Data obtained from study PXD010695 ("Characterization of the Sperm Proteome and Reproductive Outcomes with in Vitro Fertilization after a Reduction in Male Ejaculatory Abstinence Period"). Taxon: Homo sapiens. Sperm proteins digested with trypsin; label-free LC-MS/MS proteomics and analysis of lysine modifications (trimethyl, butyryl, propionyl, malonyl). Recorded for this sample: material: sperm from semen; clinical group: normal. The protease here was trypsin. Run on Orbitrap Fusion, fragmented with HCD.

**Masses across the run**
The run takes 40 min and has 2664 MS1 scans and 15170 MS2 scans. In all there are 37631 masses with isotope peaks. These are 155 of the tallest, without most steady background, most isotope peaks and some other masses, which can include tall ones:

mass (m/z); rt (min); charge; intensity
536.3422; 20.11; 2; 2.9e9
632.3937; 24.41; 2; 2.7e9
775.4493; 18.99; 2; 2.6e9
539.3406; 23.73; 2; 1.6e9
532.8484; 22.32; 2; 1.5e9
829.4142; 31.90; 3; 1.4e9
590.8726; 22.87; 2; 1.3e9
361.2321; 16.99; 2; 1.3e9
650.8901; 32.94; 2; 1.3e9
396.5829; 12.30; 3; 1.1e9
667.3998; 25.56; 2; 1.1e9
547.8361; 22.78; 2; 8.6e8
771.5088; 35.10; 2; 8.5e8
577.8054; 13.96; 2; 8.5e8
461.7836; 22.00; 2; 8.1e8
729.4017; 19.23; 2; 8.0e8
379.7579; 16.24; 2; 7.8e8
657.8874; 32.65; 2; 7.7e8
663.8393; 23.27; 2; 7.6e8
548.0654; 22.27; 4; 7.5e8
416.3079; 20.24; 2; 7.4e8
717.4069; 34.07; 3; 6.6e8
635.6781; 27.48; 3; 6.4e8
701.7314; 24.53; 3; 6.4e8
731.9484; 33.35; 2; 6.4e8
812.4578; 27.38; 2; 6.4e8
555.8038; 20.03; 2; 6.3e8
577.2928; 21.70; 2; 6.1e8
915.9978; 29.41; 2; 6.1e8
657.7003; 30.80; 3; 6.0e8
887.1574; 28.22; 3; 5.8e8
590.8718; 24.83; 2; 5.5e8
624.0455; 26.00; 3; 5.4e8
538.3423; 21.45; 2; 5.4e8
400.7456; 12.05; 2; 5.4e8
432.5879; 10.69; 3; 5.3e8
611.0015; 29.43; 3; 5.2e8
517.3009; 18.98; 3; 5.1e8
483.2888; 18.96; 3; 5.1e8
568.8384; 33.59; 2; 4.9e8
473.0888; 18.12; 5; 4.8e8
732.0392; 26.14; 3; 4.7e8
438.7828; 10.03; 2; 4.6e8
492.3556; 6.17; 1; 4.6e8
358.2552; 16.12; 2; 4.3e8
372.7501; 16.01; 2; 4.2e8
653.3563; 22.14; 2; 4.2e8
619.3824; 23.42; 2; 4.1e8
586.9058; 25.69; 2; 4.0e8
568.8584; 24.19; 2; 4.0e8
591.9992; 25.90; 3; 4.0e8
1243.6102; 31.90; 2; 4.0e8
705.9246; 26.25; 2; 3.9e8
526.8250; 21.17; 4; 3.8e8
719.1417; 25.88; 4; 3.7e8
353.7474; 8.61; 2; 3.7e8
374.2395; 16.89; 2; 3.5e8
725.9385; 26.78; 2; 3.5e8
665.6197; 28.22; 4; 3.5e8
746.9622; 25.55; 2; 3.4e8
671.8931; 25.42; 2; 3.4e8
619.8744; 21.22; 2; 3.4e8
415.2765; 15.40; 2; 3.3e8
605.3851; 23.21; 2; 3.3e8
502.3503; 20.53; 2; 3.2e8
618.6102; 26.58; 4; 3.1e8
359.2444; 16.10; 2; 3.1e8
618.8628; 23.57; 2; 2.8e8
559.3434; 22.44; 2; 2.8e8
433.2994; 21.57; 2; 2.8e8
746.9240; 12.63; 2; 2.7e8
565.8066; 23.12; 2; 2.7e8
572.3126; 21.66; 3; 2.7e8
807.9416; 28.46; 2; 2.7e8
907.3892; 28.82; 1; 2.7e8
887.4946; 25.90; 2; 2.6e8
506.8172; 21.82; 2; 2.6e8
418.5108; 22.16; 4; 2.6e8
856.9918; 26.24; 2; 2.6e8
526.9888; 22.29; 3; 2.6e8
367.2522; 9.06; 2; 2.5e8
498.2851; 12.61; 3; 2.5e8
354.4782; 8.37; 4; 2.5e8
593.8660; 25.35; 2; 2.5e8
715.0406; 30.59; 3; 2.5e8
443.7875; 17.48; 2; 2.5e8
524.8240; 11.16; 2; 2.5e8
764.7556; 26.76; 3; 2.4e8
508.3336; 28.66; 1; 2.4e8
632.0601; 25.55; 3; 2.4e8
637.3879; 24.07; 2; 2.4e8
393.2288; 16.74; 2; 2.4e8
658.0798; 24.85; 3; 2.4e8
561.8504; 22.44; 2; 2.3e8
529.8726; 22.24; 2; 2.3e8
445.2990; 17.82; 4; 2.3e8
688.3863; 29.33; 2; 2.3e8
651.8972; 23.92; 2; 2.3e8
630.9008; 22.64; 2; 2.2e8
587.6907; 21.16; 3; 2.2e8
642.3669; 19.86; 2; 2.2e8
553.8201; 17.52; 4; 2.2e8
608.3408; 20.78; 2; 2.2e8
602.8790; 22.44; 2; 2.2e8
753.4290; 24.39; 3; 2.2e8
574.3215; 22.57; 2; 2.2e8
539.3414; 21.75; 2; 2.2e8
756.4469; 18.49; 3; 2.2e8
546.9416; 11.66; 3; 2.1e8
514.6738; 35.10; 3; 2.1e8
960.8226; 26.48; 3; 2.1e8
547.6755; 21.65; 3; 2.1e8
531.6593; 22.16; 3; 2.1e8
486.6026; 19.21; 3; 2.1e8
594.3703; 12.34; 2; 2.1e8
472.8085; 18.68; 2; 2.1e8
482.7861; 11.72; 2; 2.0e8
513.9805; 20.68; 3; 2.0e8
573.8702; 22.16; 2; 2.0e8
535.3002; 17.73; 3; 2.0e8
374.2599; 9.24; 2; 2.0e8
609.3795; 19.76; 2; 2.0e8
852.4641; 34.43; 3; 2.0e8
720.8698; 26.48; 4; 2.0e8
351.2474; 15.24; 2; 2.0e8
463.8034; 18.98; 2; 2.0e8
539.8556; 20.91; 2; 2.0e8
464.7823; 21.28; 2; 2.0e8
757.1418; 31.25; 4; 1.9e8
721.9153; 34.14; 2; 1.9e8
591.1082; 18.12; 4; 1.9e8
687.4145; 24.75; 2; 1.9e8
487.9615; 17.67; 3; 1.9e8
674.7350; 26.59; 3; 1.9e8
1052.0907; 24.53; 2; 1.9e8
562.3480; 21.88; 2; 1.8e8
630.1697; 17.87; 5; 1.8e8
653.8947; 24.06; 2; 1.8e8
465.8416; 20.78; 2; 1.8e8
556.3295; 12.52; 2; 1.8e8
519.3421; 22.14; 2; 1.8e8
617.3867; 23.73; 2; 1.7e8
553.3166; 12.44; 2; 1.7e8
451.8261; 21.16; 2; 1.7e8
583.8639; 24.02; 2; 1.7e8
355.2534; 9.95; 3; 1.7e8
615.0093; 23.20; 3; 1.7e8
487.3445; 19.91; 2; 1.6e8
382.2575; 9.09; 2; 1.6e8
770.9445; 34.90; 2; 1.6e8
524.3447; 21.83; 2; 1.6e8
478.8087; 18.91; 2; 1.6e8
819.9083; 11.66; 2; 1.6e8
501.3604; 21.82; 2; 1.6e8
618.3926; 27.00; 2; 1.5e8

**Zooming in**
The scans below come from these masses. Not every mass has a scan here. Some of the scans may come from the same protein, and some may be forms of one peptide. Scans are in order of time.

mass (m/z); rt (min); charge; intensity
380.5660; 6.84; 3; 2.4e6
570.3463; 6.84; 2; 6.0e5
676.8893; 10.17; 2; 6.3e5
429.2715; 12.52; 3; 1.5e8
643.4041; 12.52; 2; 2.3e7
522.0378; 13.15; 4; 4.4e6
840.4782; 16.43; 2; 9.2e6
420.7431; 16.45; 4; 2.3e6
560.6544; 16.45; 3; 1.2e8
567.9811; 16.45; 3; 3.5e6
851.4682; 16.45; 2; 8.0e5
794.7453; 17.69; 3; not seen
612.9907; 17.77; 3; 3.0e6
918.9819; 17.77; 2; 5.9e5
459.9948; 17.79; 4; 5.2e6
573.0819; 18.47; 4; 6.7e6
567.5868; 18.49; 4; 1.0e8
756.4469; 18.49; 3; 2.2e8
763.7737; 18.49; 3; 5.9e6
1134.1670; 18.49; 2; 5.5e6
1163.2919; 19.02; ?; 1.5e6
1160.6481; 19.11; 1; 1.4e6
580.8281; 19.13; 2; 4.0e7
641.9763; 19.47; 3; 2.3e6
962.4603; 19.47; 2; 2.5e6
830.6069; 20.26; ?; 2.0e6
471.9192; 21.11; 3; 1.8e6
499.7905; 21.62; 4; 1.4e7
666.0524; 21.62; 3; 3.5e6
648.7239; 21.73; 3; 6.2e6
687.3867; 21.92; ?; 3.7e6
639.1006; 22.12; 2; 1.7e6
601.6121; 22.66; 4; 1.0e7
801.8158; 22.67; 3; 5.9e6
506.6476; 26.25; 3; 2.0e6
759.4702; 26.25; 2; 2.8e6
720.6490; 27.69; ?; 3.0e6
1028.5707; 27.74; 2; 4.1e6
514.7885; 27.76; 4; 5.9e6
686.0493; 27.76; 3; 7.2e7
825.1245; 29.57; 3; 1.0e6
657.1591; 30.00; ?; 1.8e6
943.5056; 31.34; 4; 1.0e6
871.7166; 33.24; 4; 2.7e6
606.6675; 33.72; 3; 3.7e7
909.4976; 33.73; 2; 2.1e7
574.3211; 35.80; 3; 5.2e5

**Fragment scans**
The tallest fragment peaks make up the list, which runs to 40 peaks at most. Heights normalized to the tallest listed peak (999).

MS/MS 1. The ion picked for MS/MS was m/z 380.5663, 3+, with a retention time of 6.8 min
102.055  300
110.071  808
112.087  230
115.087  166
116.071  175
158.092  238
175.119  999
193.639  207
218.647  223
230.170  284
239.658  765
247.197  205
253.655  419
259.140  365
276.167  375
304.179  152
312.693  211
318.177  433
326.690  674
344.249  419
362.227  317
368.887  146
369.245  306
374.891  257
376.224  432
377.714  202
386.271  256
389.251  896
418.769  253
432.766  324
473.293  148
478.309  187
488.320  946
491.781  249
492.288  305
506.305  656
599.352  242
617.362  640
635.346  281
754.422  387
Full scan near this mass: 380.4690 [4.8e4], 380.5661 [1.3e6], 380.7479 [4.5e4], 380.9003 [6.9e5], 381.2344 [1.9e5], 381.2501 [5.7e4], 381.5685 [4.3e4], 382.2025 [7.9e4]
Explained peaks:
y1	175.119
y2	276.167
y3	389.251
y4	488.320
y5	617.362
y6	754.422
y6^2	377.714
b1	386.271
b1^2	193.639
b3^2	326.690
b4^2	376.224
b5^2	432.766
y1-NH3	158.092
y2-NH3	259.140
y5-H2O	599.352
b2-NH3	506.305
b2-NH3^2	253.655
b3-NH3	635.346
b3-NH3^2	318.177
parent-NH3^3	374.891
Imm-E	102.055
Imm-H	110.071
Imm-R-NH3	112.087
intact tag	230.170
Assignment: (tmt)-RHEVLTR - high, 99%
Source protein: Rab-like protein 3 (RABL3, Q5HYI8)

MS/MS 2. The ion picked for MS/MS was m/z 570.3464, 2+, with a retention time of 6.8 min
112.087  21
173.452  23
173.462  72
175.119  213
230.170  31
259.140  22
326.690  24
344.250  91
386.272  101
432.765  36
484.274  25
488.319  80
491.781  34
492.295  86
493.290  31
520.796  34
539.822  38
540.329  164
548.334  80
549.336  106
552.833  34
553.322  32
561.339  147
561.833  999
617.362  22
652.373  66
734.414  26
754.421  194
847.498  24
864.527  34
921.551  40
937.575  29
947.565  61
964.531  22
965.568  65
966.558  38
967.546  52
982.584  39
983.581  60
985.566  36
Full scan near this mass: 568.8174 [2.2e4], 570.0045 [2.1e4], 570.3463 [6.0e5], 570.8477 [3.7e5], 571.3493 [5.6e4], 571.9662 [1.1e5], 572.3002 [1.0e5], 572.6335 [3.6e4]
The same neutral mass as scan 1, in a different charge state and at about the same time. The peaks in common include that scan's b1, b5^2, y1, y4, y5 and y6.
Explained peaks:
y1	175.119
y4	488.319
y5	617.362
y6	754.421
b1	386.272
b3	652.373
b5	864.527
b5^2	432.765
b6	965.568
y2-NH3	259.140
b4-NH3	734.414
b5-NH3	847.498
b6-H2O	947.565
a6	937.575
parent-H2O^2	561.339
parent-NH3^2	561.833
Imm-R-NH3	112.087
intact tag	230.170
Assignment: (tmt)-RHEVLTR - high, 99%
Source protein: Rab-like protein 3 (RABL3, Q5HYI8)

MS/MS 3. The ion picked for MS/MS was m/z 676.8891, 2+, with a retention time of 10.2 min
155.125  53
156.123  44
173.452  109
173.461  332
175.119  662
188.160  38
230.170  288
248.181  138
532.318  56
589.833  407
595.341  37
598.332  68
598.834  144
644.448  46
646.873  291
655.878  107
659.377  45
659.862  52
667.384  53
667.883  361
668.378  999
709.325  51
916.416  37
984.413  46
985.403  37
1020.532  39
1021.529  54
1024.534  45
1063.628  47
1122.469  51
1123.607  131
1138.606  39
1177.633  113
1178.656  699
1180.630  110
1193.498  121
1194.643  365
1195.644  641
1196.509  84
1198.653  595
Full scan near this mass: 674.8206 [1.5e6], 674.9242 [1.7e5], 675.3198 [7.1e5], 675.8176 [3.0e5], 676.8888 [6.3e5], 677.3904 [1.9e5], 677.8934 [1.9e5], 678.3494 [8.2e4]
Explained peaks:
y1	175.119
y6	709.325
b2	644.448
b6	1063.628
b6^2	532.318
b7	1178.656
b7^2	589.833
parent-H2O^2	667.883
parent-NH3^2	668.378
intact tag	230.170
Assignment: (tmt)-GK(tmt)GAYQDR - medium, 75%
Source protein: T-complex protein 1 subunit delta (CCT4, P50991), if the peptide is right

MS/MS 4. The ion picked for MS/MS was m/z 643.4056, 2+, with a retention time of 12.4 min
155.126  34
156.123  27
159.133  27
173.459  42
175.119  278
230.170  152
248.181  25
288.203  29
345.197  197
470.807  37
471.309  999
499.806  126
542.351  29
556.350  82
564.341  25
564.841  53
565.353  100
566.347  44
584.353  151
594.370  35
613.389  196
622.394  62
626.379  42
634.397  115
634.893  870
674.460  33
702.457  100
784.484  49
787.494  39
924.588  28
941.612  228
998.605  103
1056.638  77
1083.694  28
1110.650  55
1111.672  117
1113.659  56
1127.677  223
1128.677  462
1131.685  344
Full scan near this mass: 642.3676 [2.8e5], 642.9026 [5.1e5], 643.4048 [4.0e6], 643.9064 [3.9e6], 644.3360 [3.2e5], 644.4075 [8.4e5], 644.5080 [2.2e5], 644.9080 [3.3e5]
Explained peaks:
y1	175.119
y2	288.203
y5	584.353
y6	941.612
y6^2	471.309
b1	345.197
b2	702.457
b5	998.605
b5^2	499.806
b6^2	556.350
y6-NH3	924.588
a2	674.460
parent-H2O^2	634.397
parent-NH3^2	634.893
intact tag	230.170
Assignment: (tmt)-DK(tmt)PAQIR - fairly high, 95%
Source protein: T-complex protein 1 subunit delta (CCT4, P50991)

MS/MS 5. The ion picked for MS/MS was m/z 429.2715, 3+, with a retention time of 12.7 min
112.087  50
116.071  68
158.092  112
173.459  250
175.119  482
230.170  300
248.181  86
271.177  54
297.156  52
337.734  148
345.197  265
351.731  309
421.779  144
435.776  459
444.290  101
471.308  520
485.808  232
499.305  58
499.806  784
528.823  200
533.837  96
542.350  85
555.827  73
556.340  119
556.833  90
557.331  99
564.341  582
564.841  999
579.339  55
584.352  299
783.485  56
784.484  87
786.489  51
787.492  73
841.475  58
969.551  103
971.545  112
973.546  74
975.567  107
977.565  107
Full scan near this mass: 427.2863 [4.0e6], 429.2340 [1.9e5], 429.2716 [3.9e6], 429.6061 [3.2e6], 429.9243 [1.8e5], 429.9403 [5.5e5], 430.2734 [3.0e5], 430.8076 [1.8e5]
Same neutral mass as scan 4, in a different charge state and at about the same time. The peaks in common include that scan's b1, b5^2, y1, y5 and y6^2.
Explained peaks:
y1	175.119
y5	584.352
y6^2	471.308
b1	345.197
b2^2	351.731
b4^2	435.776
b5^2	499.806
y1-NH3	158.092
y2-NH3	271.177
PAQ internal	297.156
Imm-R-NH3	112.087
intact tag	230.170
Assignment: (tmt)-DK(tmt)PAQIR - high, 99%
Source protein: T-complex protein 1 subunit delta (CCT4, P50991)

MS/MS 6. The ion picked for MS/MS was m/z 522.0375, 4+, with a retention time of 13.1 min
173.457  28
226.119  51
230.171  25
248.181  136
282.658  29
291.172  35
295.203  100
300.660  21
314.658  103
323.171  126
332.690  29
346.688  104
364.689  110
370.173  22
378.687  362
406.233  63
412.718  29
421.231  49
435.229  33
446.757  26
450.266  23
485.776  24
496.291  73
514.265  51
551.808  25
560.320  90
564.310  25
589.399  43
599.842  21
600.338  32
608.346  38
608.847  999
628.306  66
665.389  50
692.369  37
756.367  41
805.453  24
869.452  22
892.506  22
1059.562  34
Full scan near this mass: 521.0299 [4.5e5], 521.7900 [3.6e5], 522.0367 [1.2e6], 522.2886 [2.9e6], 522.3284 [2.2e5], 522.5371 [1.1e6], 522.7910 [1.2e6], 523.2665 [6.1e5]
Explained peaks:
y3	589.399
y3^2	295.203
y6	892.506
y6^2	446.757
y7^2	496.291
y8^2	560.320
y9^2	608.847
y9^3	406.233
y10^2	665.389
b2	514.265
b3	628.306
b3^2	314.658
b4	756.367
b4^2	378.687
b5	869.452
b5^2	435.229
y8-NH3^2	551.808
y9-H2O^2	599.842
y9-NH3^2	600.338
b2-CH4SO	450.266
b3-CH4SO	564.310
b4-CH4SO	692.369
b4-NH3^2	370.173
b5-CH4SO	805.453
PQ internal	226.119
intact tag	230.171
Assignment: (tmt)-M(ox)HNQIPQVTSDGK(tmt)R - high, 99%
Source protein: ATP-dependent RNA helicase DDX1 (DDX1, Q92499)

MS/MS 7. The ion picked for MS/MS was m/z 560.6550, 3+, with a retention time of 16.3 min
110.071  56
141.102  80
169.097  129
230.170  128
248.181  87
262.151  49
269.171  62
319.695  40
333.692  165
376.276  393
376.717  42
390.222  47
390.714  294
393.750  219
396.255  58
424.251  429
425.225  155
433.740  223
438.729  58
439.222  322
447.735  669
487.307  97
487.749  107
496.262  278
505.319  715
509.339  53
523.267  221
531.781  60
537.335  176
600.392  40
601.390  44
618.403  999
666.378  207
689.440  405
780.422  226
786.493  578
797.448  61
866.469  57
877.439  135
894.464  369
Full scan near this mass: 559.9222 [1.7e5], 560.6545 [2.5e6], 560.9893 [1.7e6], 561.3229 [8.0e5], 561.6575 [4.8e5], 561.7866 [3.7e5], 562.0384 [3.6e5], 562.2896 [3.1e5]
Explained peaks:
y1	376.276
y2	505.319
y3	618.403
y4	689.440
y5	786.493
y5^2	393.750
b2	424.251
b3	537.335
b3^2	269.171
b4	666.378
b4^2	333.692
b5	780.422
b5^2	390.714
b6	894.464
b6^2	447.735
b7^2	496.262
b8^2	531.781
y2-H2O	487.307
y3-H2O	600.392
b6-NH3	877.439
b6-H2O^2	438.729
b6-NH3^2	439.222
b7-NH3^2	487.749
b8-NH3^2	523.267
a2	396.255
a3	509.339
a6	866.469
PA-CO internal	141.102
PA internal	169.097
Imm-H	110.071
intact tag	230.170
Assignment: (tmt)-GHLENNPALEK(tmt) - high, 99%
Source protein: Large ribosomal subunit protein uL10 (RPLP0, P05388) (or a close relative)

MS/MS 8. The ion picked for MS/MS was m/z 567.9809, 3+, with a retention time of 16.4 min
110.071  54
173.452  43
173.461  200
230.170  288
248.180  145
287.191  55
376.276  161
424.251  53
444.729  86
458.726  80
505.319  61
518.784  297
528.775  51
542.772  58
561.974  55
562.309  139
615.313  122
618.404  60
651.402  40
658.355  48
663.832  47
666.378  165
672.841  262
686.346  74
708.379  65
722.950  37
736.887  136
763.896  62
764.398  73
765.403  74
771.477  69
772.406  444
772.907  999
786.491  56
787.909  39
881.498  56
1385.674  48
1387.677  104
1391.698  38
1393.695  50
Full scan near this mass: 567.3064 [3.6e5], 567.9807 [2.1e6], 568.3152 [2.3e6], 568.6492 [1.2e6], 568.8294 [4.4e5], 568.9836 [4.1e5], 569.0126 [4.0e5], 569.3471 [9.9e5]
Explained peaks: no assignments
Assignment: unknown

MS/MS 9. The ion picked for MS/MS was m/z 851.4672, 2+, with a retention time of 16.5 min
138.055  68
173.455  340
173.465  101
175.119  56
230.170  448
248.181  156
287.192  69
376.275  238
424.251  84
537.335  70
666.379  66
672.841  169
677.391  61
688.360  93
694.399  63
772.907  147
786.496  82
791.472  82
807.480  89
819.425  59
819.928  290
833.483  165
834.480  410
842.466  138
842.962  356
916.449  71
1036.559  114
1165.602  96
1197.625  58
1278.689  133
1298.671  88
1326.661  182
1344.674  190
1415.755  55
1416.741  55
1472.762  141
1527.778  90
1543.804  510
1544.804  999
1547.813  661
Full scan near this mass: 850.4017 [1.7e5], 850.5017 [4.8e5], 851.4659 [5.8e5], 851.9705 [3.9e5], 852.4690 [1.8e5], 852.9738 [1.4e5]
Against scan 7, this peptide measures about 21.98 Da heavier. Shared peaks include that scan's b2, b3, y1 and y5. Moved by the same mass: that scan's b4 to 688.360, b6 to 916.449.
Explained peaks:
y1	376.275
y5	786.496
y8	1165.602
y9	1278.689
y10	1415.755
b1	287.192
b2	424.251
b3	537.335
b4	688.360
b6	916.449
b9	1197.625
b10	1326.661
a10	1298.671
parent-H2O^2	842.466
parent-NH3^2	842.962
intact tag	230.170
Assignment: (tmt)-GHLENNPALEK(tmt) and a sodium ion in place of a proton (+21.982 Da), position not fixed by the fragments - fairly high, 90%
Source protein: Large ribosomal subunit protein uL10 (RPLP0, P05388) (or a close relative)

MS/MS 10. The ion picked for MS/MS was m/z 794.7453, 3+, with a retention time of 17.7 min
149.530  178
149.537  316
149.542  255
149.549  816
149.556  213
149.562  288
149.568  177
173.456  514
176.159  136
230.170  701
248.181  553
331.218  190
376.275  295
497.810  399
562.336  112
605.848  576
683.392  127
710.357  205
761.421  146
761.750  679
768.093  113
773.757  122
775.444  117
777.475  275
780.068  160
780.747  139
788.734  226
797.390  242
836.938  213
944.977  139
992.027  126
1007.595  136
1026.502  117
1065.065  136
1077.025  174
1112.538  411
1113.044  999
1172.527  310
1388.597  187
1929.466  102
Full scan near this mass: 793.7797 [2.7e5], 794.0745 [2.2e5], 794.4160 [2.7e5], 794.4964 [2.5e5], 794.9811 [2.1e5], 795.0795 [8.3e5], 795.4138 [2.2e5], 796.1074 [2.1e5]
Explained peaks:
y1	376.275
y4^2	497.810
y6^2	605.848
y10^2	836.938
y12^2	944.977
y13^2	1026.502
b1	331.218
b4	710.357
b5	797.390
b8	1172.527
b10	1388.597
parent-H2O^3	788.734
intact tag	230.170
Assignment: (tmt)-TYSESPYDTDC(cam)TK(tmt)K(tmt) - high, 99%
Source protein: Coiled-coil domain-containing protein 186 (CCDC186, Q7Z3E2)

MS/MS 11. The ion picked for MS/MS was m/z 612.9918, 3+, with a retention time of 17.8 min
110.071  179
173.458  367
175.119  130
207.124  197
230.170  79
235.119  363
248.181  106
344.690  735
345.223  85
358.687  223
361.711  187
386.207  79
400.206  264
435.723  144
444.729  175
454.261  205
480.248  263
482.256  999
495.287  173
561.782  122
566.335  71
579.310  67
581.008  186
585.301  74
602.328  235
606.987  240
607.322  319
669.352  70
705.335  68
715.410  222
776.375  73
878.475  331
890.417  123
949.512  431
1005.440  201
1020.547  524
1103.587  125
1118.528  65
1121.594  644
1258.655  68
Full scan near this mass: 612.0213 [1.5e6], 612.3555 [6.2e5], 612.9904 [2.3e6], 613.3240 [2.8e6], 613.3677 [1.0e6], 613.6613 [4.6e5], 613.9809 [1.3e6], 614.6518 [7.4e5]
Explained peaks:
y1	175.119
y3	345.223
y5	602.328
y6	715.410
y7	878.475
y8	949.512
y9	1020.547
y10	1121.594
y11	1258.655
b2	482.256
b3	579.310
b4^2	358.687
b6^2	444.729
b7^2	480.248
b8^2	561.782
y5-NH3	585.301
y10-H2O	1103.587
y12-H2O^2	669.352
b5-H2O^2	400.206
b6-H2O^2	435.723
a2	454.261
parent-H2O^3	606.987
HP-CO internal	207.124
HP internal	235.119
Imm-H	110.071
intact tag	230.170
parent-H2O^3 isotope	607.322
Assignment: (tmt)-DHPHTAAYLQELGR - high, 99%
Source protein: Putative peptidyl-tRNA hydrolase PTRHD1 (PTRHD1, Q6GMV3)

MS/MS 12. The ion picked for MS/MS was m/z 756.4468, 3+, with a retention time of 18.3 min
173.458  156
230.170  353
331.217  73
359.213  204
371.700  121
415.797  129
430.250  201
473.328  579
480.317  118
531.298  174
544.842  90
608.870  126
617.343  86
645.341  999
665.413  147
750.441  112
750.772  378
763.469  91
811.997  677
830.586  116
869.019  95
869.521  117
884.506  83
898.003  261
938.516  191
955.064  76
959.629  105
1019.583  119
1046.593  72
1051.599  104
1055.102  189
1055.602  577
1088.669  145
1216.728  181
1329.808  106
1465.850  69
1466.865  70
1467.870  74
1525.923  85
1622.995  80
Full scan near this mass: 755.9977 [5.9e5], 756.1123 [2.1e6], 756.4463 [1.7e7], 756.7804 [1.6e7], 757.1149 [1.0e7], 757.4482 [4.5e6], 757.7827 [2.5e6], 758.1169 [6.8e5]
Explained peaks:
y2	473.328
y3	830.586
y3^2	415.797
y4	959.629
y4^2	480.317
y5	1088.669
y5^2	544.842
y6	1216.728
y6^2	608.870
y7	1329.808
y7^2	665.413
y9	1525.923
y9^2	763.469
y10	1622.995
y10^2	811.997
y11^2	869.019
y13^2	955.064
b1	359.213
b2	430.250
b3	531.298
b4	645.341
b7	938.516
b8	1051.599
b12^2	898.003
a1	331.217
a4	617.343
parent-H2O^3	750.441
parent-NH3^3	750.772
intact tag	230.170
y11^2 isotope	869.521
Assignment: (tmt)-EATNPPVIQEEK(tmt)PK(tmt) - high, 99%
Source protein: Protein disulfide-isomerase A3 (PDIA3, P30101)

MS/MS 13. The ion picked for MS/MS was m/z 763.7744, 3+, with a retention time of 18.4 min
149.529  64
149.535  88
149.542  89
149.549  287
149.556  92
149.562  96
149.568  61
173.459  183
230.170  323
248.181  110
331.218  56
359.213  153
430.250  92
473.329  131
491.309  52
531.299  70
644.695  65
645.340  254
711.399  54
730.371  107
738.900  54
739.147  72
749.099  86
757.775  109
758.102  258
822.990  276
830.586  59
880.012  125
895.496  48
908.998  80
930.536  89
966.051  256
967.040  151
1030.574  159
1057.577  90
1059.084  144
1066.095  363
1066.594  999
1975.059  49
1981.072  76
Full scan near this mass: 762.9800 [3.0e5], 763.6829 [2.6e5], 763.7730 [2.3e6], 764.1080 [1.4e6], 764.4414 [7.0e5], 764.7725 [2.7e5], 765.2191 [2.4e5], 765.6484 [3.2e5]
Explained peaks:
y2	473.329
y3	830.586
y10^2	822.990
y11^2	880.012
y12^2	930.536
y13^2	966.051
b1	359.213
b2	430.250
b3	531.299
b4	645.340
b12^2	908.998
a1	331.218
parent-H2O^3	757.775
parent-NH3^3	758.102
intact tag	230.170
Assignment: (tmt)-EATNPPVIQEEK(tmt)PK(tmt) with a sodium ion in place of a proton (+21.982 Da); the site is not settled - low, 40%
Source protein: Protein disulfide-isomerase A3 (PDIA3, P30101), if the peptide is right

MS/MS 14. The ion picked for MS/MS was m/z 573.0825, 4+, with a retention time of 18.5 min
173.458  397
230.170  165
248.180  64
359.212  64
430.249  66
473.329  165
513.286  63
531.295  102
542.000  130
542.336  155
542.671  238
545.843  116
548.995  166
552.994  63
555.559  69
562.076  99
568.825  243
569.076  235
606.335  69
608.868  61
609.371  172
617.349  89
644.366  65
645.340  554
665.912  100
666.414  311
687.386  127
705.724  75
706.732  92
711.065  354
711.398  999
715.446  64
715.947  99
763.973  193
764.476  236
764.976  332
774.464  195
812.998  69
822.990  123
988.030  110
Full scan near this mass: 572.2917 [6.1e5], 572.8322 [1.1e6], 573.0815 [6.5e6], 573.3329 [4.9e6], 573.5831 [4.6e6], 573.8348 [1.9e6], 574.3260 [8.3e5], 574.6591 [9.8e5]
Explained peaks:
y2	473.329
y9^2	774.464
y10^2	822.990
y10^3	548.995
y13^3	644.366
b1	359.212
b2	430.249
b3	531.295
b4	645.340
b3-H2O	513.286
a4	617.349
parent-NH3^4	568.825
intact tag	230.170
parent-NH3^4 isotope	569.076
Assignment: (tmt)-EATNPPVIQEEK(tmt)PK(tmt) plus a sodium ion in place of a proton (+21.982 Da), site not determined - low, 40%
Source protein: Protein disulfide-isomerase A3 (PDIA3, P30101), if the peptide is right

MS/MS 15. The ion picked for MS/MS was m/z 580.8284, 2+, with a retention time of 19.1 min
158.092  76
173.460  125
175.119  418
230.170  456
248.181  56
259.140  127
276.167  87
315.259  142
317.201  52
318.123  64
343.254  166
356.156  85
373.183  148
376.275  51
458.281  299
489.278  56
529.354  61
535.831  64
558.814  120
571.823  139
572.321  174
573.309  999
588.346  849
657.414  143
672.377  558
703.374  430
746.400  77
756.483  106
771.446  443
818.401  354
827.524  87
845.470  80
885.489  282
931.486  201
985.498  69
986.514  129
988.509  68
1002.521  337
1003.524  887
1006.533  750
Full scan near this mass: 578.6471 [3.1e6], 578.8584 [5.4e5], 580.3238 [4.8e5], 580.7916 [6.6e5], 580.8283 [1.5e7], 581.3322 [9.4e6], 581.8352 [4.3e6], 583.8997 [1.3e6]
Explained peaks:
y1	175.119
y2	276.167
y4	489.278
y5	588.346
y6	703.374
y7	818.401
b1	343.254
b2	458.281
b3	573.309
b4	672.377
b5	771.446
b6	885.489
y1-NH3	158.092
y2-NH3	259.140
y3-NH3	373.183
a1	315.259
parent-H2O^2	571.823
intact tag	230.170
parent-H2O^2 isotope	572.321
Assignment: (tmt)-IDDVVNTR - high, 99%
Source protein: T-complex protein 1 subunit delta (CCT4, P50991)

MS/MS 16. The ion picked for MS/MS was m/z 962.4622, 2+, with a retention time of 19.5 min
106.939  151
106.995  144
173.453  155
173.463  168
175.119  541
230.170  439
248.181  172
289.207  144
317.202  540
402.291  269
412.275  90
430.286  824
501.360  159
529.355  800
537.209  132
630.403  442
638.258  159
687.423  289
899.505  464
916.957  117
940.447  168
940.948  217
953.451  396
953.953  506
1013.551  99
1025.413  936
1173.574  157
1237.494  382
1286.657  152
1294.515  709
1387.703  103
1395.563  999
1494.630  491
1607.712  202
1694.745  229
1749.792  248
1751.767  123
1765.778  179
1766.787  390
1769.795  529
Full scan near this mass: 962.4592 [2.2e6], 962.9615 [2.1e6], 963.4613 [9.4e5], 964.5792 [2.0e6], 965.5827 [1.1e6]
Explained peaks:
y1	175.119
y4	537.209
y5	638.258
y8	1025.413
y10	1237.494
y11	1294.515
y12	1395.563
y13	1494.630
y14	1607.712
b1	317.202
b2	430.286
b3	529.355
b4	630.403
b5	687.423
b7	899.505
b8	1013.551
b9	1173.574
b10	1286.657
b11	1387.703
b14	1749.792
b2-H2O	412.275
a1	289.207
a2	402.291
a3	501.360
parent-H2O^2	953.451
parent-NH3^2	953.953
intact tag	230.170
Assignment: (tmt)-SIVTGPDNC(cam)ITSC(cam)DR - high, 99%
Source protein: Piercer of microtubule wall 1 protein (PIERCE1, Q5BN46)

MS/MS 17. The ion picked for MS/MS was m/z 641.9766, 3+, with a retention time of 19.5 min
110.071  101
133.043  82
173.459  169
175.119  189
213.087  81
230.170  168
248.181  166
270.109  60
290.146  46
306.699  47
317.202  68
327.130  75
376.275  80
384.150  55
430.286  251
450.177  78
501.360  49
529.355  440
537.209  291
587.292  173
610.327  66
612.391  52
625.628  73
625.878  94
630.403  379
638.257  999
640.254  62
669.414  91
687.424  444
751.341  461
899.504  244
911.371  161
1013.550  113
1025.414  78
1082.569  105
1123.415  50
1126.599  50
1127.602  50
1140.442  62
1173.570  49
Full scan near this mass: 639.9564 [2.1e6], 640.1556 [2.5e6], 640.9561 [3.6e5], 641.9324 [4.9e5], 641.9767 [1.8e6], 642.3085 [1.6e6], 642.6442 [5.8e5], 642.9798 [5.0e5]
Same neutral mass as scan 16, in a different charge state and at about the same time. The peaks in common include that scan's b5, b7, b8, b9, y1, y4, y5 and y8.
Explained peaks:
y1	175.119
y2	290.146
y3	450.177
y4	537.209
y5	638.257
y6	751.341
y7	911.371
y8	1025.414
y9	1140.442
b1	317.202
b2	430.286
b3	529.355
b4	630.403
b5	687.424
b7	899.504
b8	1013.550
b9	1173.570
y9-NH3	1123.415
b4-H2O	612.391
b5-H2O	669.414
a3	501.360
PD internal	213.087
GPD internal	270.109
PDN internal	327.130
GPDN internal	384.150
Imm-C(cam)	133.043
intact tag	230.170
Assignment: (tmt)-SIVTGPDNC(cam)ITSC(cam)DR - high, 99%
Source protein: Piercer of microtubule wall 1 protein (PIERCE1, Q5BN46)

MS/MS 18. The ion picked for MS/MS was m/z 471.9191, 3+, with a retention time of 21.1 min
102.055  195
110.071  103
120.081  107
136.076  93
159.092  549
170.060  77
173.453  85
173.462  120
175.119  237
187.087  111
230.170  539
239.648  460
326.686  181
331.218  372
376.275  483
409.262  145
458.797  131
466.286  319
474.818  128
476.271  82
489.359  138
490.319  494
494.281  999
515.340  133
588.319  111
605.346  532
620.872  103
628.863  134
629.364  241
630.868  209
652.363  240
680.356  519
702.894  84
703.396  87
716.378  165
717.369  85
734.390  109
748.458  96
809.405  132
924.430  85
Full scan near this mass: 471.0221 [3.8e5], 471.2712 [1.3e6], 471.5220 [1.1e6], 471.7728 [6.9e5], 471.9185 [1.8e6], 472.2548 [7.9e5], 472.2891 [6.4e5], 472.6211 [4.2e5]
Explained peaks:
y1	376.275
y2	490.319
y3	605.346
y4	734.390
b1	331.218
b2	494.281
b3	680.356
b4	809.405
b5	924.430
y3-NH3	588.319
y4-H2O	716.378
y4-NH3	717.369
b2-H2O	476.271
a2	466.286
a3	652.363
Imm-E	102.055
Imm-Y	136.076
Imm-W	159.092
intact tag	230.170
Assignment: (tmt)-TYWEDNK(tmt) - high, 99%
Source protein: Carboxypeptidase E (CPE, P16870)

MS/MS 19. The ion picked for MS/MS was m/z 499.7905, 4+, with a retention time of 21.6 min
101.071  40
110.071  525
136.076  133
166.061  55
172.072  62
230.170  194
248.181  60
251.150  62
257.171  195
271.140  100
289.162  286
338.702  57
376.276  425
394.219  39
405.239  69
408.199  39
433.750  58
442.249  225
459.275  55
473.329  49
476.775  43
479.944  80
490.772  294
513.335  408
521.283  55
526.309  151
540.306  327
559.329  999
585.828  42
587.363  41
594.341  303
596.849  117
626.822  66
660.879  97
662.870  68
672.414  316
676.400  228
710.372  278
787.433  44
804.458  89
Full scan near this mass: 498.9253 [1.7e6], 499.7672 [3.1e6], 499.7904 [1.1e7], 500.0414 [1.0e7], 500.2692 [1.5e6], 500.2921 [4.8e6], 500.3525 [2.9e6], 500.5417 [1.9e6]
Explained peaks:
y1	376.276
y2	513.335
y2^2	257.171
y3	676.400
y3^2	338.702
y4	804.458
y5^2	459.275
y8^2	594.341
y9^2	662.870
y9^3	442.249
y10^3	479.944
b3	559.329
b4	672.414
b5^2	405.239
b6^2	433.750
b7^2	490.772
b8^2	540.306
b9^2	596.849
b10^2	660.879
y4-NH3	787.433
y4-NH3^2	394.219
y8-NH3^2	585.828
GN internal	172.072
IH internal	251.150
GNV internal	271.140
HGNV internal	408.199
Imm-Q	101.071
Imm-H	110.071
Imm-Y	136.076
intact tag	230.170
Assignment: (tmt)-LTDIHGNVLQYHK(tmt) - high, 99%
Source protein: 3'(2'),5'-bisphosphate nucleotidase 1 (BPNT1, O95861)

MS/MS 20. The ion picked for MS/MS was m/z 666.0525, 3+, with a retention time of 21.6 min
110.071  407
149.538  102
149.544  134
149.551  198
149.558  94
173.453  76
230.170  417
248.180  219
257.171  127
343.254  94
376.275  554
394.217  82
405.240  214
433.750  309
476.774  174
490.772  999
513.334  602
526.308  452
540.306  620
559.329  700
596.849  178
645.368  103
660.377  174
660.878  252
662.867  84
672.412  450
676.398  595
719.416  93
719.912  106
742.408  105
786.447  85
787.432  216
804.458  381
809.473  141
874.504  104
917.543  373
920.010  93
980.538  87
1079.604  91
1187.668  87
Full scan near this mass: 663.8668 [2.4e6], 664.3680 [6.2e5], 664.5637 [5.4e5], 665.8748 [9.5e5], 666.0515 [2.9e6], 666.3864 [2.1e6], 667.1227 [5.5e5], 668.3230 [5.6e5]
Same neutral mass as scan 19, at another charge and at about the same time. The peaks in common include scan 19's b9^2, b10^2, y1, y2, y2^2, y3, y4 and y9^2.
Explained peaks:
y1	376.275
y2	513.334
y2^2	257.171
y3	676.398
y4	804.458
y5	917.543
y8	1187.668
y9^2	662.867
y10^2	719.416
b1	343.254
b3	559.329
b4	672.412
b5	809.473
b5^2	405.240
b6^2	433.750
b7	980.538
b7^2	490.772
b8	1079.604
b8^2	540.306
b9^2	596.849
b10^2	660.878
b11^2	742.408
y4-H2O	786.447
y4-NH3	787.432
y4-NH3^2	394.217
parent-NH3^3	660.377
Imm-H	110.071
intact tag	230.170
y10^2 isotope	719.912
Assignment: (tmt)-LTDIHGNVLQYHK(tmt) - high, 99%
Source protein: 3'(2'),5'-bisphosphate nucleotidase 1 (BPNT1, O95861)

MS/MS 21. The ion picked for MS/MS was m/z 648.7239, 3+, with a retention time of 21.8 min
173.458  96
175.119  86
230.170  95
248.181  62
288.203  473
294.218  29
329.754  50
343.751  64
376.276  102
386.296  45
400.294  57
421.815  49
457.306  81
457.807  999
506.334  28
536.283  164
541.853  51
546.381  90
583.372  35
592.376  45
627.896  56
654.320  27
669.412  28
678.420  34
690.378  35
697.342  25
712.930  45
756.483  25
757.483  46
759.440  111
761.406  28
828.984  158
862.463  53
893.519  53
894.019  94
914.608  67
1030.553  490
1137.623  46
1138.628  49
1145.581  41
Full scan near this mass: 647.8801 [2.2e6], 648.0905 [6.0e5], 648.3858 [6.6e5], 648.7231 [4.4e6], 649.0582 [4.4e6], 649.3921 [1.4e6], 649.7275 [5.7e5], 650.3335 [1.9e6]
Explained peaks:
y1	175.119
y2	288.203
y6	690.378
y8	862.463
y10	1030.553
y11	1145.581
b1^2	294.218
b2^2	343.751
b3^2	400.294
b4	914.608
b4^2	457.807
b5^2	506.334
b6^2	541.853
b7^2	592.376
b8^2	627.896
b9^2	678.420
b12^2	828.984
b7-H2O^2	583.372
b9-H2O^2	669.412
b10-H2O^2	712.930
intact tag	230.170
Assignment: (tmt)-K(tmt)VIDPATATSVDLR - high, 99%
Source protein: T-complex protein 1 subunit delta (CCT4, P50991)

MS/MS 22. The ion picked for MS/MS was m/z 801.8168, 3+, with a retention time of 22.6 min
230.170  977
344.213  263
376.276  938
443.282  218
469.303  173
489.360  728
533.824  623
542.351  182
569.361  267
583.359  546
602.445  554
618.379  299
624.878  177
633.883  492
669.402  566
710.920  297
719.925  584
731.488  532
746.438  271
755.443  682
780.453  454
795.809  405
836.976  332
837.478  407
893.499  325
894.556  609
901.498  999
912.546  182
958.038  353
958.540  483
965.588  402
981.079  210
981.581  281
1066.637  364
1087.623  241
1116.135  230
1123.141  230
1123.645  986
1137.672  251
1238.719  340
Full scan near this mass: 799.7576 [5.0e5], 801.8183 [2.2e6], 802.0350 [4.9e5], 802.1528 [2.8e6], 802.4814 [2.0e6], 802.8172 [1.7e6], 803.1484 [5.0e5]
Explained peaks:
y1	376.276
y2	489.360
y3	602.445
y4	731.488
y5	894.556
y6	965.588
y8	1137.672
y9	1238.719
y12^2	912.546
y13^2	981.079
b1	344.213
b2	443.282
b4^2	469.303
b5	1066.637
b5^2	533.824
b6^2	583.359
b7^2	633.883
b8^2	669.402
b9^2	719.925
b10^2	755.443
b11^2	836.976
b12^2	901.498
b13^2	958.038
b7-H2O^2	624.878
b9-H2O^2	710.920
b10-H2O^2	746.438
parent-H2O^3	795.809
intact tag	230.170
b11^2 isotope	837.478
b13^2 isotope	958.540
y13^2 isotope	981.581
Assignment: (tmt)-NVHK(tmt)EVTATAYEIIK(tmt) - high, 99%
Source protein: L-lactate dehydrogenase A-like 6B (LDHAL6B, Q9BYZ2)

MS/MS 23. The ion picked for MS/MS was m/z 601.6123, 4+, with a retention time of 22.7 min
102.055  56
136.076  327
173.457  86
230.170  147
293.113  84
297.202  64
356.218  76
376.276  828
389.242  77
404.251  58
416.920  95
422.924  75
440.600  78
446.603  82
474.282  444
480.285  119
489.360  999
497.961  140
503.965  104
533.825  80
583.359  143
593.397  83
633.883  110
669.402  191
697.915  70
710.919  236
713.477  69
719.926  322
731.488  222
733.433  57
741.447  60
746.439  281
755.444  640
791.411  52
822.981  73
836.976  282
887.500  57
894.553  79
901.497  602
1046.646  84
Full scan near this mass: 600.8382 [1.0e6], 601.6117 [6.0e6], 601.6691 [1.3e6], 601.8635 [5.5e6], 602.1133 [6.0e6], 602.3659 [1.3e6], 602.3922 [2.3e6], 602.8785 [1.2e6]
The same neutral mass as scan 22, in a different charge state and at about the same time. Shared peaks include scan 22's b9^2, b10^2, b11^2, b12^2, y1, y2, y4 and y5.
Explained peaks:
y1	376.276
y2	489.360
y4	731.488
y5	894.553
b5^2	533.825
b5^3	356.218
b6^2	583.359
b6^3	389.242
b7^2	633.883
b7^3	422.924
b8^2	669.402
b8^3	446.603
b9^2	719.926
b9^3	480.285
b10^2	755.444
b10^3	503.965
b11^2	836.976
b12^2	901.497
y4-H2O	713.477
b9-H2O^2	710.919
b10-H2O^2	746.439
YE internal	293.113
Imm-E	102.055
Imm-Y	136.076
intact tag	230.170
Assignment: (tmt)-NVHK(tmt)EVTATAYEIIK(tmt) - high, 99%
Source protein: L-lactate dehydrogenase A-like 6B (LDHAL6B, Q9BYZ2)

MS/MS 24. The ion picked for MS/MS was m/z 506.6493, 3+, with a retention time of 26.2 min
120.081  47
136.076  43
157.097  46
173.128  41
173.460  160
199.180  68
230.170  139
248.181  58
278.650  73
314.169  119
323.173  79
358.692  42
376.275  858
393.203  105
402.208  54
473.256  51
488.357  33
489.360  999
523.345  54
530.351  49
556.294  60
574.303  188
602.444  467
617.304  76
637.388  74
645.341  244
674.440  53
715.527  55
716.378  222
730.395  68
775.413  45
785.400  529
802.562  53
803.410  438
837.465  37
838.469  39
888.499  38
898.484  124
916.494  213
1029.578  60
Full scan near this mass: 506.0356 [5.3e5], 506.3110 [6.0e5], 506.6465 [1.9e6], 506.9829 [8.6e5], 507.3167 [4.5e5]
Explained peaks:
y1	376.275
y2	489.360
y3	602.444
y4	715.527
y5	802.562
y8^2	523.345
b2	473.256
b3	574.303
b4	645.341
b5	716.378
b6	803.410
b7	916.494
b8	1029.578
b3-H2O	556.294
b6-H2O	785.400
b7-H2O	898.484
a6	775.413
a7	888.499
intact tag	230.170
Assignment: (tmt)-DQTAASLLIK(tmt) - high, 99%
Source protein: Cilia- and flagella-associated protein 69 (CFAP69, A5D8W1)

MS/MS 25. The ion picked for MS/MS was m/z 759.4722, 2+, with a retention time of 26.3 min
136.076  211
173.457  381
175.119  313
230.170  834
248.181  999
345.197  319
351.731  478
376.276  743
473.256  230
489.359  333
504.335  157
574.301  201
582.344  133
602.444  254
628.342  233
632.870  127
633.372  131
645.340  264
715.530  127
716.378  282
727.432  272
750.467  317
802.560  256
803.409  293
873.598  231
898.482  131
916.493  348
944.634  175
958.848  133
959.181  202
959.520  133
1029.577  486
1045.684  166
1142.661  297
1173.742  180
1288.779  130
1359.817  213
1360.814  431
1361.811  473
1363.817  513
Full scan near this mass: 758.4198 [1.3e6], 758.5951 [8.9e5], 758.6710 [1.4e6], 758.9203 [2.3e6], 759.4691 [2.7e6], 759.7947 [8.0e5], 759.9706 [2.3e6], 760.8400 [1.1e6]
Same neutral mass as scan 24, at another charge and at about the same time. The peaks in common include that scan's b6, b7, b8, y1, y2, y3, y4 and y5.
Explained peaks:
y1	376.276
y2	489.359
y3	602.444
y4	715.530
y5	802.560
y6	873.598
y7	944.634
y8	1045.684
y9	1173.742
b1	345.197
b2	473.256
b3	574.301
b4	645.340
b5	716.378
b6	803.409
b7	916.493
b8	1029.577
b9	1142.661
b7-H2O	898.482
parent-H2O^2	750.467
intact tag	230.170
Assignment: (tmt)-DQTAASLLIK(tmt) - high, 99%
Source protein: Cilia- and flagella-associated protein 69 (CFAP69, A5D8W1)

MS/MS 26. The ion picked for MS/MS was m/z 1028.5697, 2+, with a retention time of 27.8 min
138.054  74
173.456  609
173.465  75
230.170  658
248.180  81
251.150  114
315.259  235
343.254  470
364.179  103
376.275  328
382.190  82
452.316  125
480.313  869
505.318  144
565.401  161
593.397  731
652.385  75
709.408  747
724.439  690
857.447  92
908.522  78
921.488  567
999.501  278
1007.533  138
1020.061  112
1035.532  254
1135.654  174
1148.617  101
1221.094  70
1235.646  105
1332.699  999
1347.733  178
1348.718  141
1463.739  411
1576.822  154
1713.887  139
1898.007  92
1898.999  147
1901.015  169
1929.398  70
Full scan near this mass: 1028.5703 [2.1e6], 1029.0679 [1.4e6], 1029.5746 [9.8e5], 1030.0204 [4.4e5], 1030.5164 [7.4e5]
Explained peaks:
y1	376.275
y2	505.318
y3	652.385
y4	709.408
y6	921.488
y7	1035.532
y8	1148.617
y9	1235.646
y10	1332.699
y11	1463.739
y12	1576.822
y13	1713.887
y13^2	857.447
b1	343.254
b2	480.313
b3	593.397
b4	724.439
b6	908.522
b8	1135.654
b10	1347.733
a1	315.259
a2	452.316
a3	565.401
parent-NH3^2	1020.061
HI internal	251.150
HIM internal	382.190
intact tag	230.170
Assignment: (tmt)-IHIMPSLNPDGFEK(tmt) - high, 99%
Source protein: Carboxypeptidase E (CPE, P16870)

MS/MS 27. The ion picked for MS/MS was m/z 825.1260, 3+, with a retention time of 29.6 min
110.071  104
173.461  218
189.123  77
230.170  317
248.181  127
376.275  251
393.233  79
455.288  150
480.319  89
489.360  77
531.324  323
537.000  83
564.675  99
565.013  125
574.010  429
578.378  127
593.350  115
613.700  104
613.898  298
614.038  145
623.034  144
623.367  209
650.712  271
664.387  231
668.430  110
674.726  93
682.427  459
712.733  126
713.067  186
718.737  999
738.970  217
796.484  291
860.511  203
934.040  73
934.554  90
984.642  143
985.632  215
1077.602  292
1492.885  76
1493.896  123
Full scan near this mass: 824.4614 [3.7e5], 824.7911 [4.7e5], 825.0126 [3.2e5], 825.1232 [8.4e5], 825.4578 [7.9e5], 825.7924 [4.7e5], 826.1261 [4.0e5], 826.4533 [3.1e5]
Explained peaks:
y2	189.123
b5^2	480.319
b7^2	578.378
b8^2	613.898
b9^2	682.427
b10^2	738.970
b11^2	796.484
b12^2	860.511
b13^2	934.040
b16^2	1077.602
Imm-H	110.071
intact tag	230.170
Assignment: (tmt)-TIGTK(tmt)PVAHIDQFTADMLG - high, 99%
Source protein: T-complex protein 1 subunit delta (CCT4, P50991)

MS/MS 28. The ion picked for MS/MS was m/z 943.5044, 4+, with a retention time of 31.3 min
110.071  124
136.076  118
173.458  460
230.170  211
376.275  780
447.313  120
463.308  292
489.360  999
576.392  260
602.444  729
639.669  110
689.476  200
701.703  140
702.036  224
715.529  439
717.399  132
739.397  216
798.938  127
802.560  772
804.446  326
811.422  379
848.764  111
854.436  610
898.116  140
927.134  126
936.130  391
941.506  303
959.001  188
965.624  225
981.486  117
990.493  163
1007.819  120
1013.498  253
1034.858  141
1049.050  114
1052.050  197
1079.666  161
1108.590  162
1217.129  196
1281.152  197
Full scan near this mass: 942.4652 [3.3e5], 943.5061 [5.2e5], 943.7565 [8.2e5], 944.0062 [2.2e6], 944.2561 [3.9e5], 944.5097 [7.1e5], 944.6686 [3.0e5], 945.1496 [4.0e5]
Explained peaks:
y1	376.275
y2	489.360
y3	602.444
y4	715.529
y5	802.560
y6	965.624
y7	1079.666
b5	804.446
b6	941.506
b12^2	959.001
b12^3	639.669
b14^2	1052.050
b14^3	701.703
b15^2	1108.590
b15^3	739.397
b17^3	811.422
b18^2	1281.152
b18^3	854.436
b19^3	898.116
b20^3	936.130
b21^3	990.493
Imm-H	110.071
Imm-Y	136.076
intact tag	230.170
b14^3 isotope	702.036
Assignment: (tmt)-EFIANHPDYK(tmt)QDSVITDEMNYSLILK(tmt) - high, 99%
Source protein: Glutamate--cysteine ligase catalytic subunit (GCLC, P48506)

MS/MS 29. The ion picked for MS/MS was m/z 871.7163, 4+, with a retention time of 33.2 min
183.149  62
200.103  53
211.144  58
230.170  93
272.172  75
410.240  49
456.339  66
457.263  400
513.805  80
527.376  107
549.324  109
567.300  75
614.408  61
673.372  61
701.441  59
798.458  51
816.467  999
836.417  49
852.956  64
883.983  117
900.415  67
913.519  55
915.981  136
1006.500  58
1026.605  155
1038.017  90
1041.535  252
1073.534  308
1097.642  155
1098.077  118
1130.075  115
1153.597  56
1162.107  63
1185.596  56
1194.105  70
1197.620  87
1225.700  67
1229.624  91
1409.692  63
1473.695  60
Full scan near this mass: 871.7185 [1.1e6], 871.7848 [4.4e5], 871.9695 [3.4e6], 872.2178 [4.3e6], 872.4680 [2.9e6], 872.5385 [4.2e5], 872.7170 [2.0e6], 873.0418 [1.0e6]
Explained peaks:
y2	272.172
y5	567.300
y7	900.415
y12	1473.695
y13^2	915.981
y15^2	1038.017
y16^2	1073.534
y17^2	1130.075
y18^2	1194.105
y19^2	1229.624
b2	456.339
b3	527.376
b4	614.408
b5	701.441
b6	816.467
b7	913.519
b8	1026.605
b9	1097.642
b10	1225.700
y7-CH4SO	836.417
y12-CH4SO	1409.692
y13-CH4SO^2	883.983
y16-CH4SO^2	1041.535
y17-CH4SO^2	1098.077
y18-CH4SO^2	1162.107
y18-NH3^2	1185.596
y19-CH4SO^2	1197.620
b6-H2O	798.458
PL-CO internal	183.149
AQ internal	200.103
PL internal	211.144
PLAQ internal	410.240
AEDK(tmt) internal	673.372
intact tag	230.170
Assignment: (tmt)-LLASSDPLAQIAEDK(tmt)PYAELWM(ox)GTHPR - high, 99%
Source protein: Mannose-6-phosphate isomerase (MPI, P34949)

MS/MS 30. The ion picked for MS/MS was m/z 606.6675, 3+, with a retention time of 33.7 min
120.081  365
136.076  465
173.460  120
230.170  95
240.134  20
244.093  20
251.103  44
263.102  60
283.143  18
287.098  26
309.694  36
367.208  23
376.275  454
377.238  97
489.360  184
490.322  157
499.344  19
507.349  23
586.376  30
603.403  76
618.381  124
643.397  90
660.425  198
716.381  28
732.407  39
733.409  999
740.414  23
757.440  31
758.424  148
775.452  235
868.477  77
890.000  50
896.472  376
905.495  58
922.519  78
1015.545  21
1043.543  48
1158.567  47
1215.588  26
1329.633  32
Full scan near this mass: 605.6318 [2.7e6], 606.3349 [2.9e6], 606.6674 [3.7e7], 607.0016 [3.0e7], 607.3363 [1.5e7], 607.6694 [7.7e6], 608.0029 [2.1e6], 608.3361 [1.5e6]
Explained peaks:
y1	376.275
y2	489.360
y3	603.403
y4	660.425
y5	775.452
y6	922.519
b1	377.238
b2	490.322
b3	618.381
b4	733.409
b5	896.472
b6	1043.543
b7	1158.567
b8	1215.588
b9	1329.633
y3-NH3	586.376
y4-NH3	643.397
y5-H2O	757.440
y5-NH3	758.424
y6-NH3	905.495
b4-NH3	716.381
a5	868.477
a6	1015.545
QD internal	244.093
FD internal	263.102
DGN internal	287.098
Imm-F	120.081
Imm-Y	136.076
intact tag	230.170
Assignment: (tmt)-FLQDYFDGNLK(tmt) - high, 99%
Source protein: Protein disulfide-isomerase A3 (PDIA3, P30101)

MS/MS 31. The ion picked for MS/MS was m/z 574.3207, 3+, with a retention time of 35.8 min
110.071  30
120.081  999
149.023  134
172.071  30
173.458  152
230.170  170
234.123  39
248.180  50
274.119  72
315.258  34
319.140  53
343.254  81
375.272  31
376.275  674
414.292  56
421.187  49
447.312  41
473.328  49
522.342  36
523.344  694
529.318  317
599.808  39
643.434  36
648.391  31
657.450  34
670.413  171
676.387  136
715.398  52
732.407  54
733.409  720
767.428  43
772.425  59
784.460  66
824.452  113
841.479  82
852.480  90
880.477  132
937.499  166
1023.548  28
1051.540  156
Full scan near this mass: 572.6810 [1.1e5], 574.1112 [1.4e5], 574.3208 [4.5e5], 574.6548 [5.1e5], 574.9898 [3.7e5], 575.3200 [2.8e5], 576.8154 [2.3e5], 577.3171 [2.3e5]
Explained peaks:
y1	376.275
y2	523.344
y3	670.413
y4	784.460
y5	841.479
b1	343.254
b2	414.292
b3	529.318
b4	676.387
b5	733.409
b6	880.477
b7	937.499
b8	1051.540
y4-NH3	767.428
y5-NH3	824.452
b5-H2O	715.398
a1	315.258
a4	648.391
a6	852.480
a8	1023.548
GN internal	172.071
FGN internal	319.140
Imm-F	120.081
intact tag	230.170
Assignment: (tmt)-IADFGFGNFFK(tmt) - high, 99%
Source protein: Serine/threonine-protein kinase SIK2 (SIK2, Q9H0K1)

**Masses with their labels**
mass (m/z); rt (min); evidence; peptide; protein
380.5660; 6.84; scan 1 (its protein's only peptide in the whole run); (tmt)-RHEVLTR; RABL3 (rests on one peptide)
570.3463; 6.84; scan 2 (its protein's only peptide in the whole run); (tmt)-RHEVLTR; RABL3 (rests on one peptide)
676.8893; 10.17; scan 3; (tmt)-GK(tmt)GAYQDR (uncertain); CCT4, if the peptide is right
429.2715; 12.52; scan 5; (tmt)-DK(tmt)PAQIR; CCT4
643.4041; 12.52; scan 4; (tmt)-DK(tmt)PAQIR; CCT4
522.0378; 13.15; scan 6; (tmt)-M(ox)HNQIPQVTSDGK(tmt)R; DDX1
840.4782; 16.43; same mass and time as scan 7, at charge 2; (tmt)-GHLENNPALEK(tmt); RPLP0 (or a close relative)
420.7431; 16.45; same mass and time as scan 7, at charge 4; (tmt)-GHLENNPALEK(tmt); RPLP0 (or a close relative)
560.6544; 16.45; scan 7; (tmt)-GHLENNPALEK(tmt); RPLP0 (or a close relative)
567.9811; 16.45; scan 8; unknown; -
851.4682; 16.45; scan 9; (tmt)-GHLENNPALEK(tmt) + a sodium ion in place of a proton (+21.982 Da) (site open); RPLP0 (or a close relative)
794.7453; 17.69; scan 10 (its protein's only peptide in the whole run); (tmt)-TYSESPYDTDC(cam)TK(tmt)K(tmt); CCDC186 (rests on one peptide)
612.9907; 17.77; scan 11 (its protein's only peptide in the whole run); (tmt)-DHPHTAAYLQELGR; PTRHD1 (rests on one peptide)
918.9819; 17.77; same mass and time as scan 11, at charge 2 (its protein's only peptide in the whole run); (tmt)-DHPHTAAYLQELGR; PTRHD1 (rests on one peptide)
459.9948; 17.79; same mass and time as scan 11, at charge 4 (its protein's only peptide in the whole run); (tmt)-DHPHTAAYLQELGR; PTRHD1 (rests on one peptide)
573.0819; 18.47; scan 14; (tmt)-EATNPPVIQEEK(tmt)PK(tmt), carrying a sodium ion in place of a proton (+21.982 Da) at an undetermined site (only a guess); PDIA3, if the peptide is right
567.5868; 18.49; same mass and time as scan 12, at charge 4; (tmt)-EATNPPVIQEEK(tmt)PK(tmt); PDIA3
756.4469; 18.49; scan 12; (tmt)-EATNPPVIQEEK(tmt)PK(tmt); PDIA3
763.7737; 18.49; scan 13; (tmt)-EATNPPVIQEEK(tmt)PK(tmt) and a sodium ion in place of a proton (+21.982 Da), position not fixed by the fragments (only a guess); PDIA3, if the peptide is right
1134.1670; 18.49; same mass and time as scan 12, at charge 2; (tmt)-EATNPPVIQEEK(tmt)PK(tmt); PDIA3
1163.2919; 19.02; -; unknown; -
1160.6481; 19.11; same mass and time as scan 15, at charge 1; (tmt)-IDDVVNTR; CCT4
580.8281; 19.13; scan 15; (tmt)-IDDVVNTR; CCT4
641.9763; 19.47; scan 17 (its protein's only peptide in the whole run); (tmt)-SIVTGPDNC(cam)ITSC(cam)DR; PIERCE1 (rests on one peptide)
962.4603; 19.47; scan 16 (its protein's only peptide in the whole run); (tmt)-SIVTGPDNC(cam)ITSC(cam)DR; PIERCE1 (rests on one peptide)
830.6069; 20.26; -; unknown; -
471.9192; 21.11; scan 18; (tmt)-TYWEDNK(tmt); CPE
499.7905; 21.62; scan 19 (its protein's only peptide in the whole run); (tmt)-LTDIHGNVLQYHK(tmt); BPNT1 (rests on one peptide)
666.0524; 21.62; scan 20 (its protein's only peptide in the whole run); (tmt)-LTDIHGNVLQYHK(tmt); BPNT1 (rests on one peptide)
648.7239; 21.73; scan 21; (tmt)-K(tmt)VIDPATATSVDLR; CCT4
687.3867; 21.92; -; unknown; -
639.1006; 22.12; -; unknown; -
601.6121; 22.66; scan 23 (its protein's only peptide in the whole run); (tmt)-NVHK(tmt)EVTATAYEIIK(tmt); LDHAL6B (rests on one peptide)
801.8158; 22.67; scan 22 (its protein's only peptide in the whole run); (tmt)-NVHK(tmt)EVTATAYEIIK(tmt); LDHAL6B (rests on one peptide)
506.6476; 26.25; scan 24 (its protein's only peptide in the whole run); (tmt)-DQTAASLLIK(tmt); CFAP69 (rests on one peptide)
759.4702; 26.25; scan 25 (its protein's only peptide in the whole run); (tmt)-DQTAASLLIK(tmt); CFAP69 (rests on one peptide)
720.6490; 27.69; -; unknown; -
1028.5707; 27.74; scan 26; (tmt)-IHIMPSLNPDGFEK(tmt); CPE
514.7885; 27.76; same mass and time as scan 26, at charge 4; (tmt)-IHIMPSLNPDGFEK(tmt); CPE
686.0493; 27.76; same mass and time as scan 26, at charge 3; (tmt)-IHIMPSLNPDGFEK(tmt); CPE
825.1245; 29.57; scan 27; (tmt)-TIGTK(tmt)PVAHIDQFTADMLG; CCT4
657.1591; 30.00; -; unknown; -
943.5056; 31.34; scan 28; (tmt)-EFIANHPDYK(tmt)QDSVITDEMNYSLILK(tmt); GCLC
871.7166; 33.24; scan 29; (tmt)-LLASSDPLAQIAEDK(tmt)PYAELWM(ox)GTHPR; MPI
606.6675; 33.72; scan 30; (tmt)-FLQDYFDGNLK(tmt); PDIA3
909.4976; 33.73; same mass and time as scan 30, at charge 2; (tmt)-FLQDYFDGNLK(tmt); PDIA3
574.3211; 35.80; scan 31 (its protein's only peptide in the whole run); (tmt)-IADFGFGNFFK(tmt); SIK2 (rests on one peptide)

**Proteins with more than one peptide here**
- Scans 4, 5, 15, 21 and 27: 4 peptides of T-complex protein 1 subunit delta (CCT4, P50991). These scans cover residues 28-34, 193-206, 339-357 and 532-539 of its 539 residues. Scan 3 may belong here too.
- Scans 12 and 30: 2 peptides of Protein disulfide-isomerase A3 (PDIA3, P30101). These scans cover residues 352-362 and 483-496 of its 505 residues. Scans 13 and 14 may belong here too.
- Scans 18 and 26: 2 peptides of Carboxypeptidase E (CPE, P16870). These scans cover residues 151-164 and 356-362 of its 476 residues.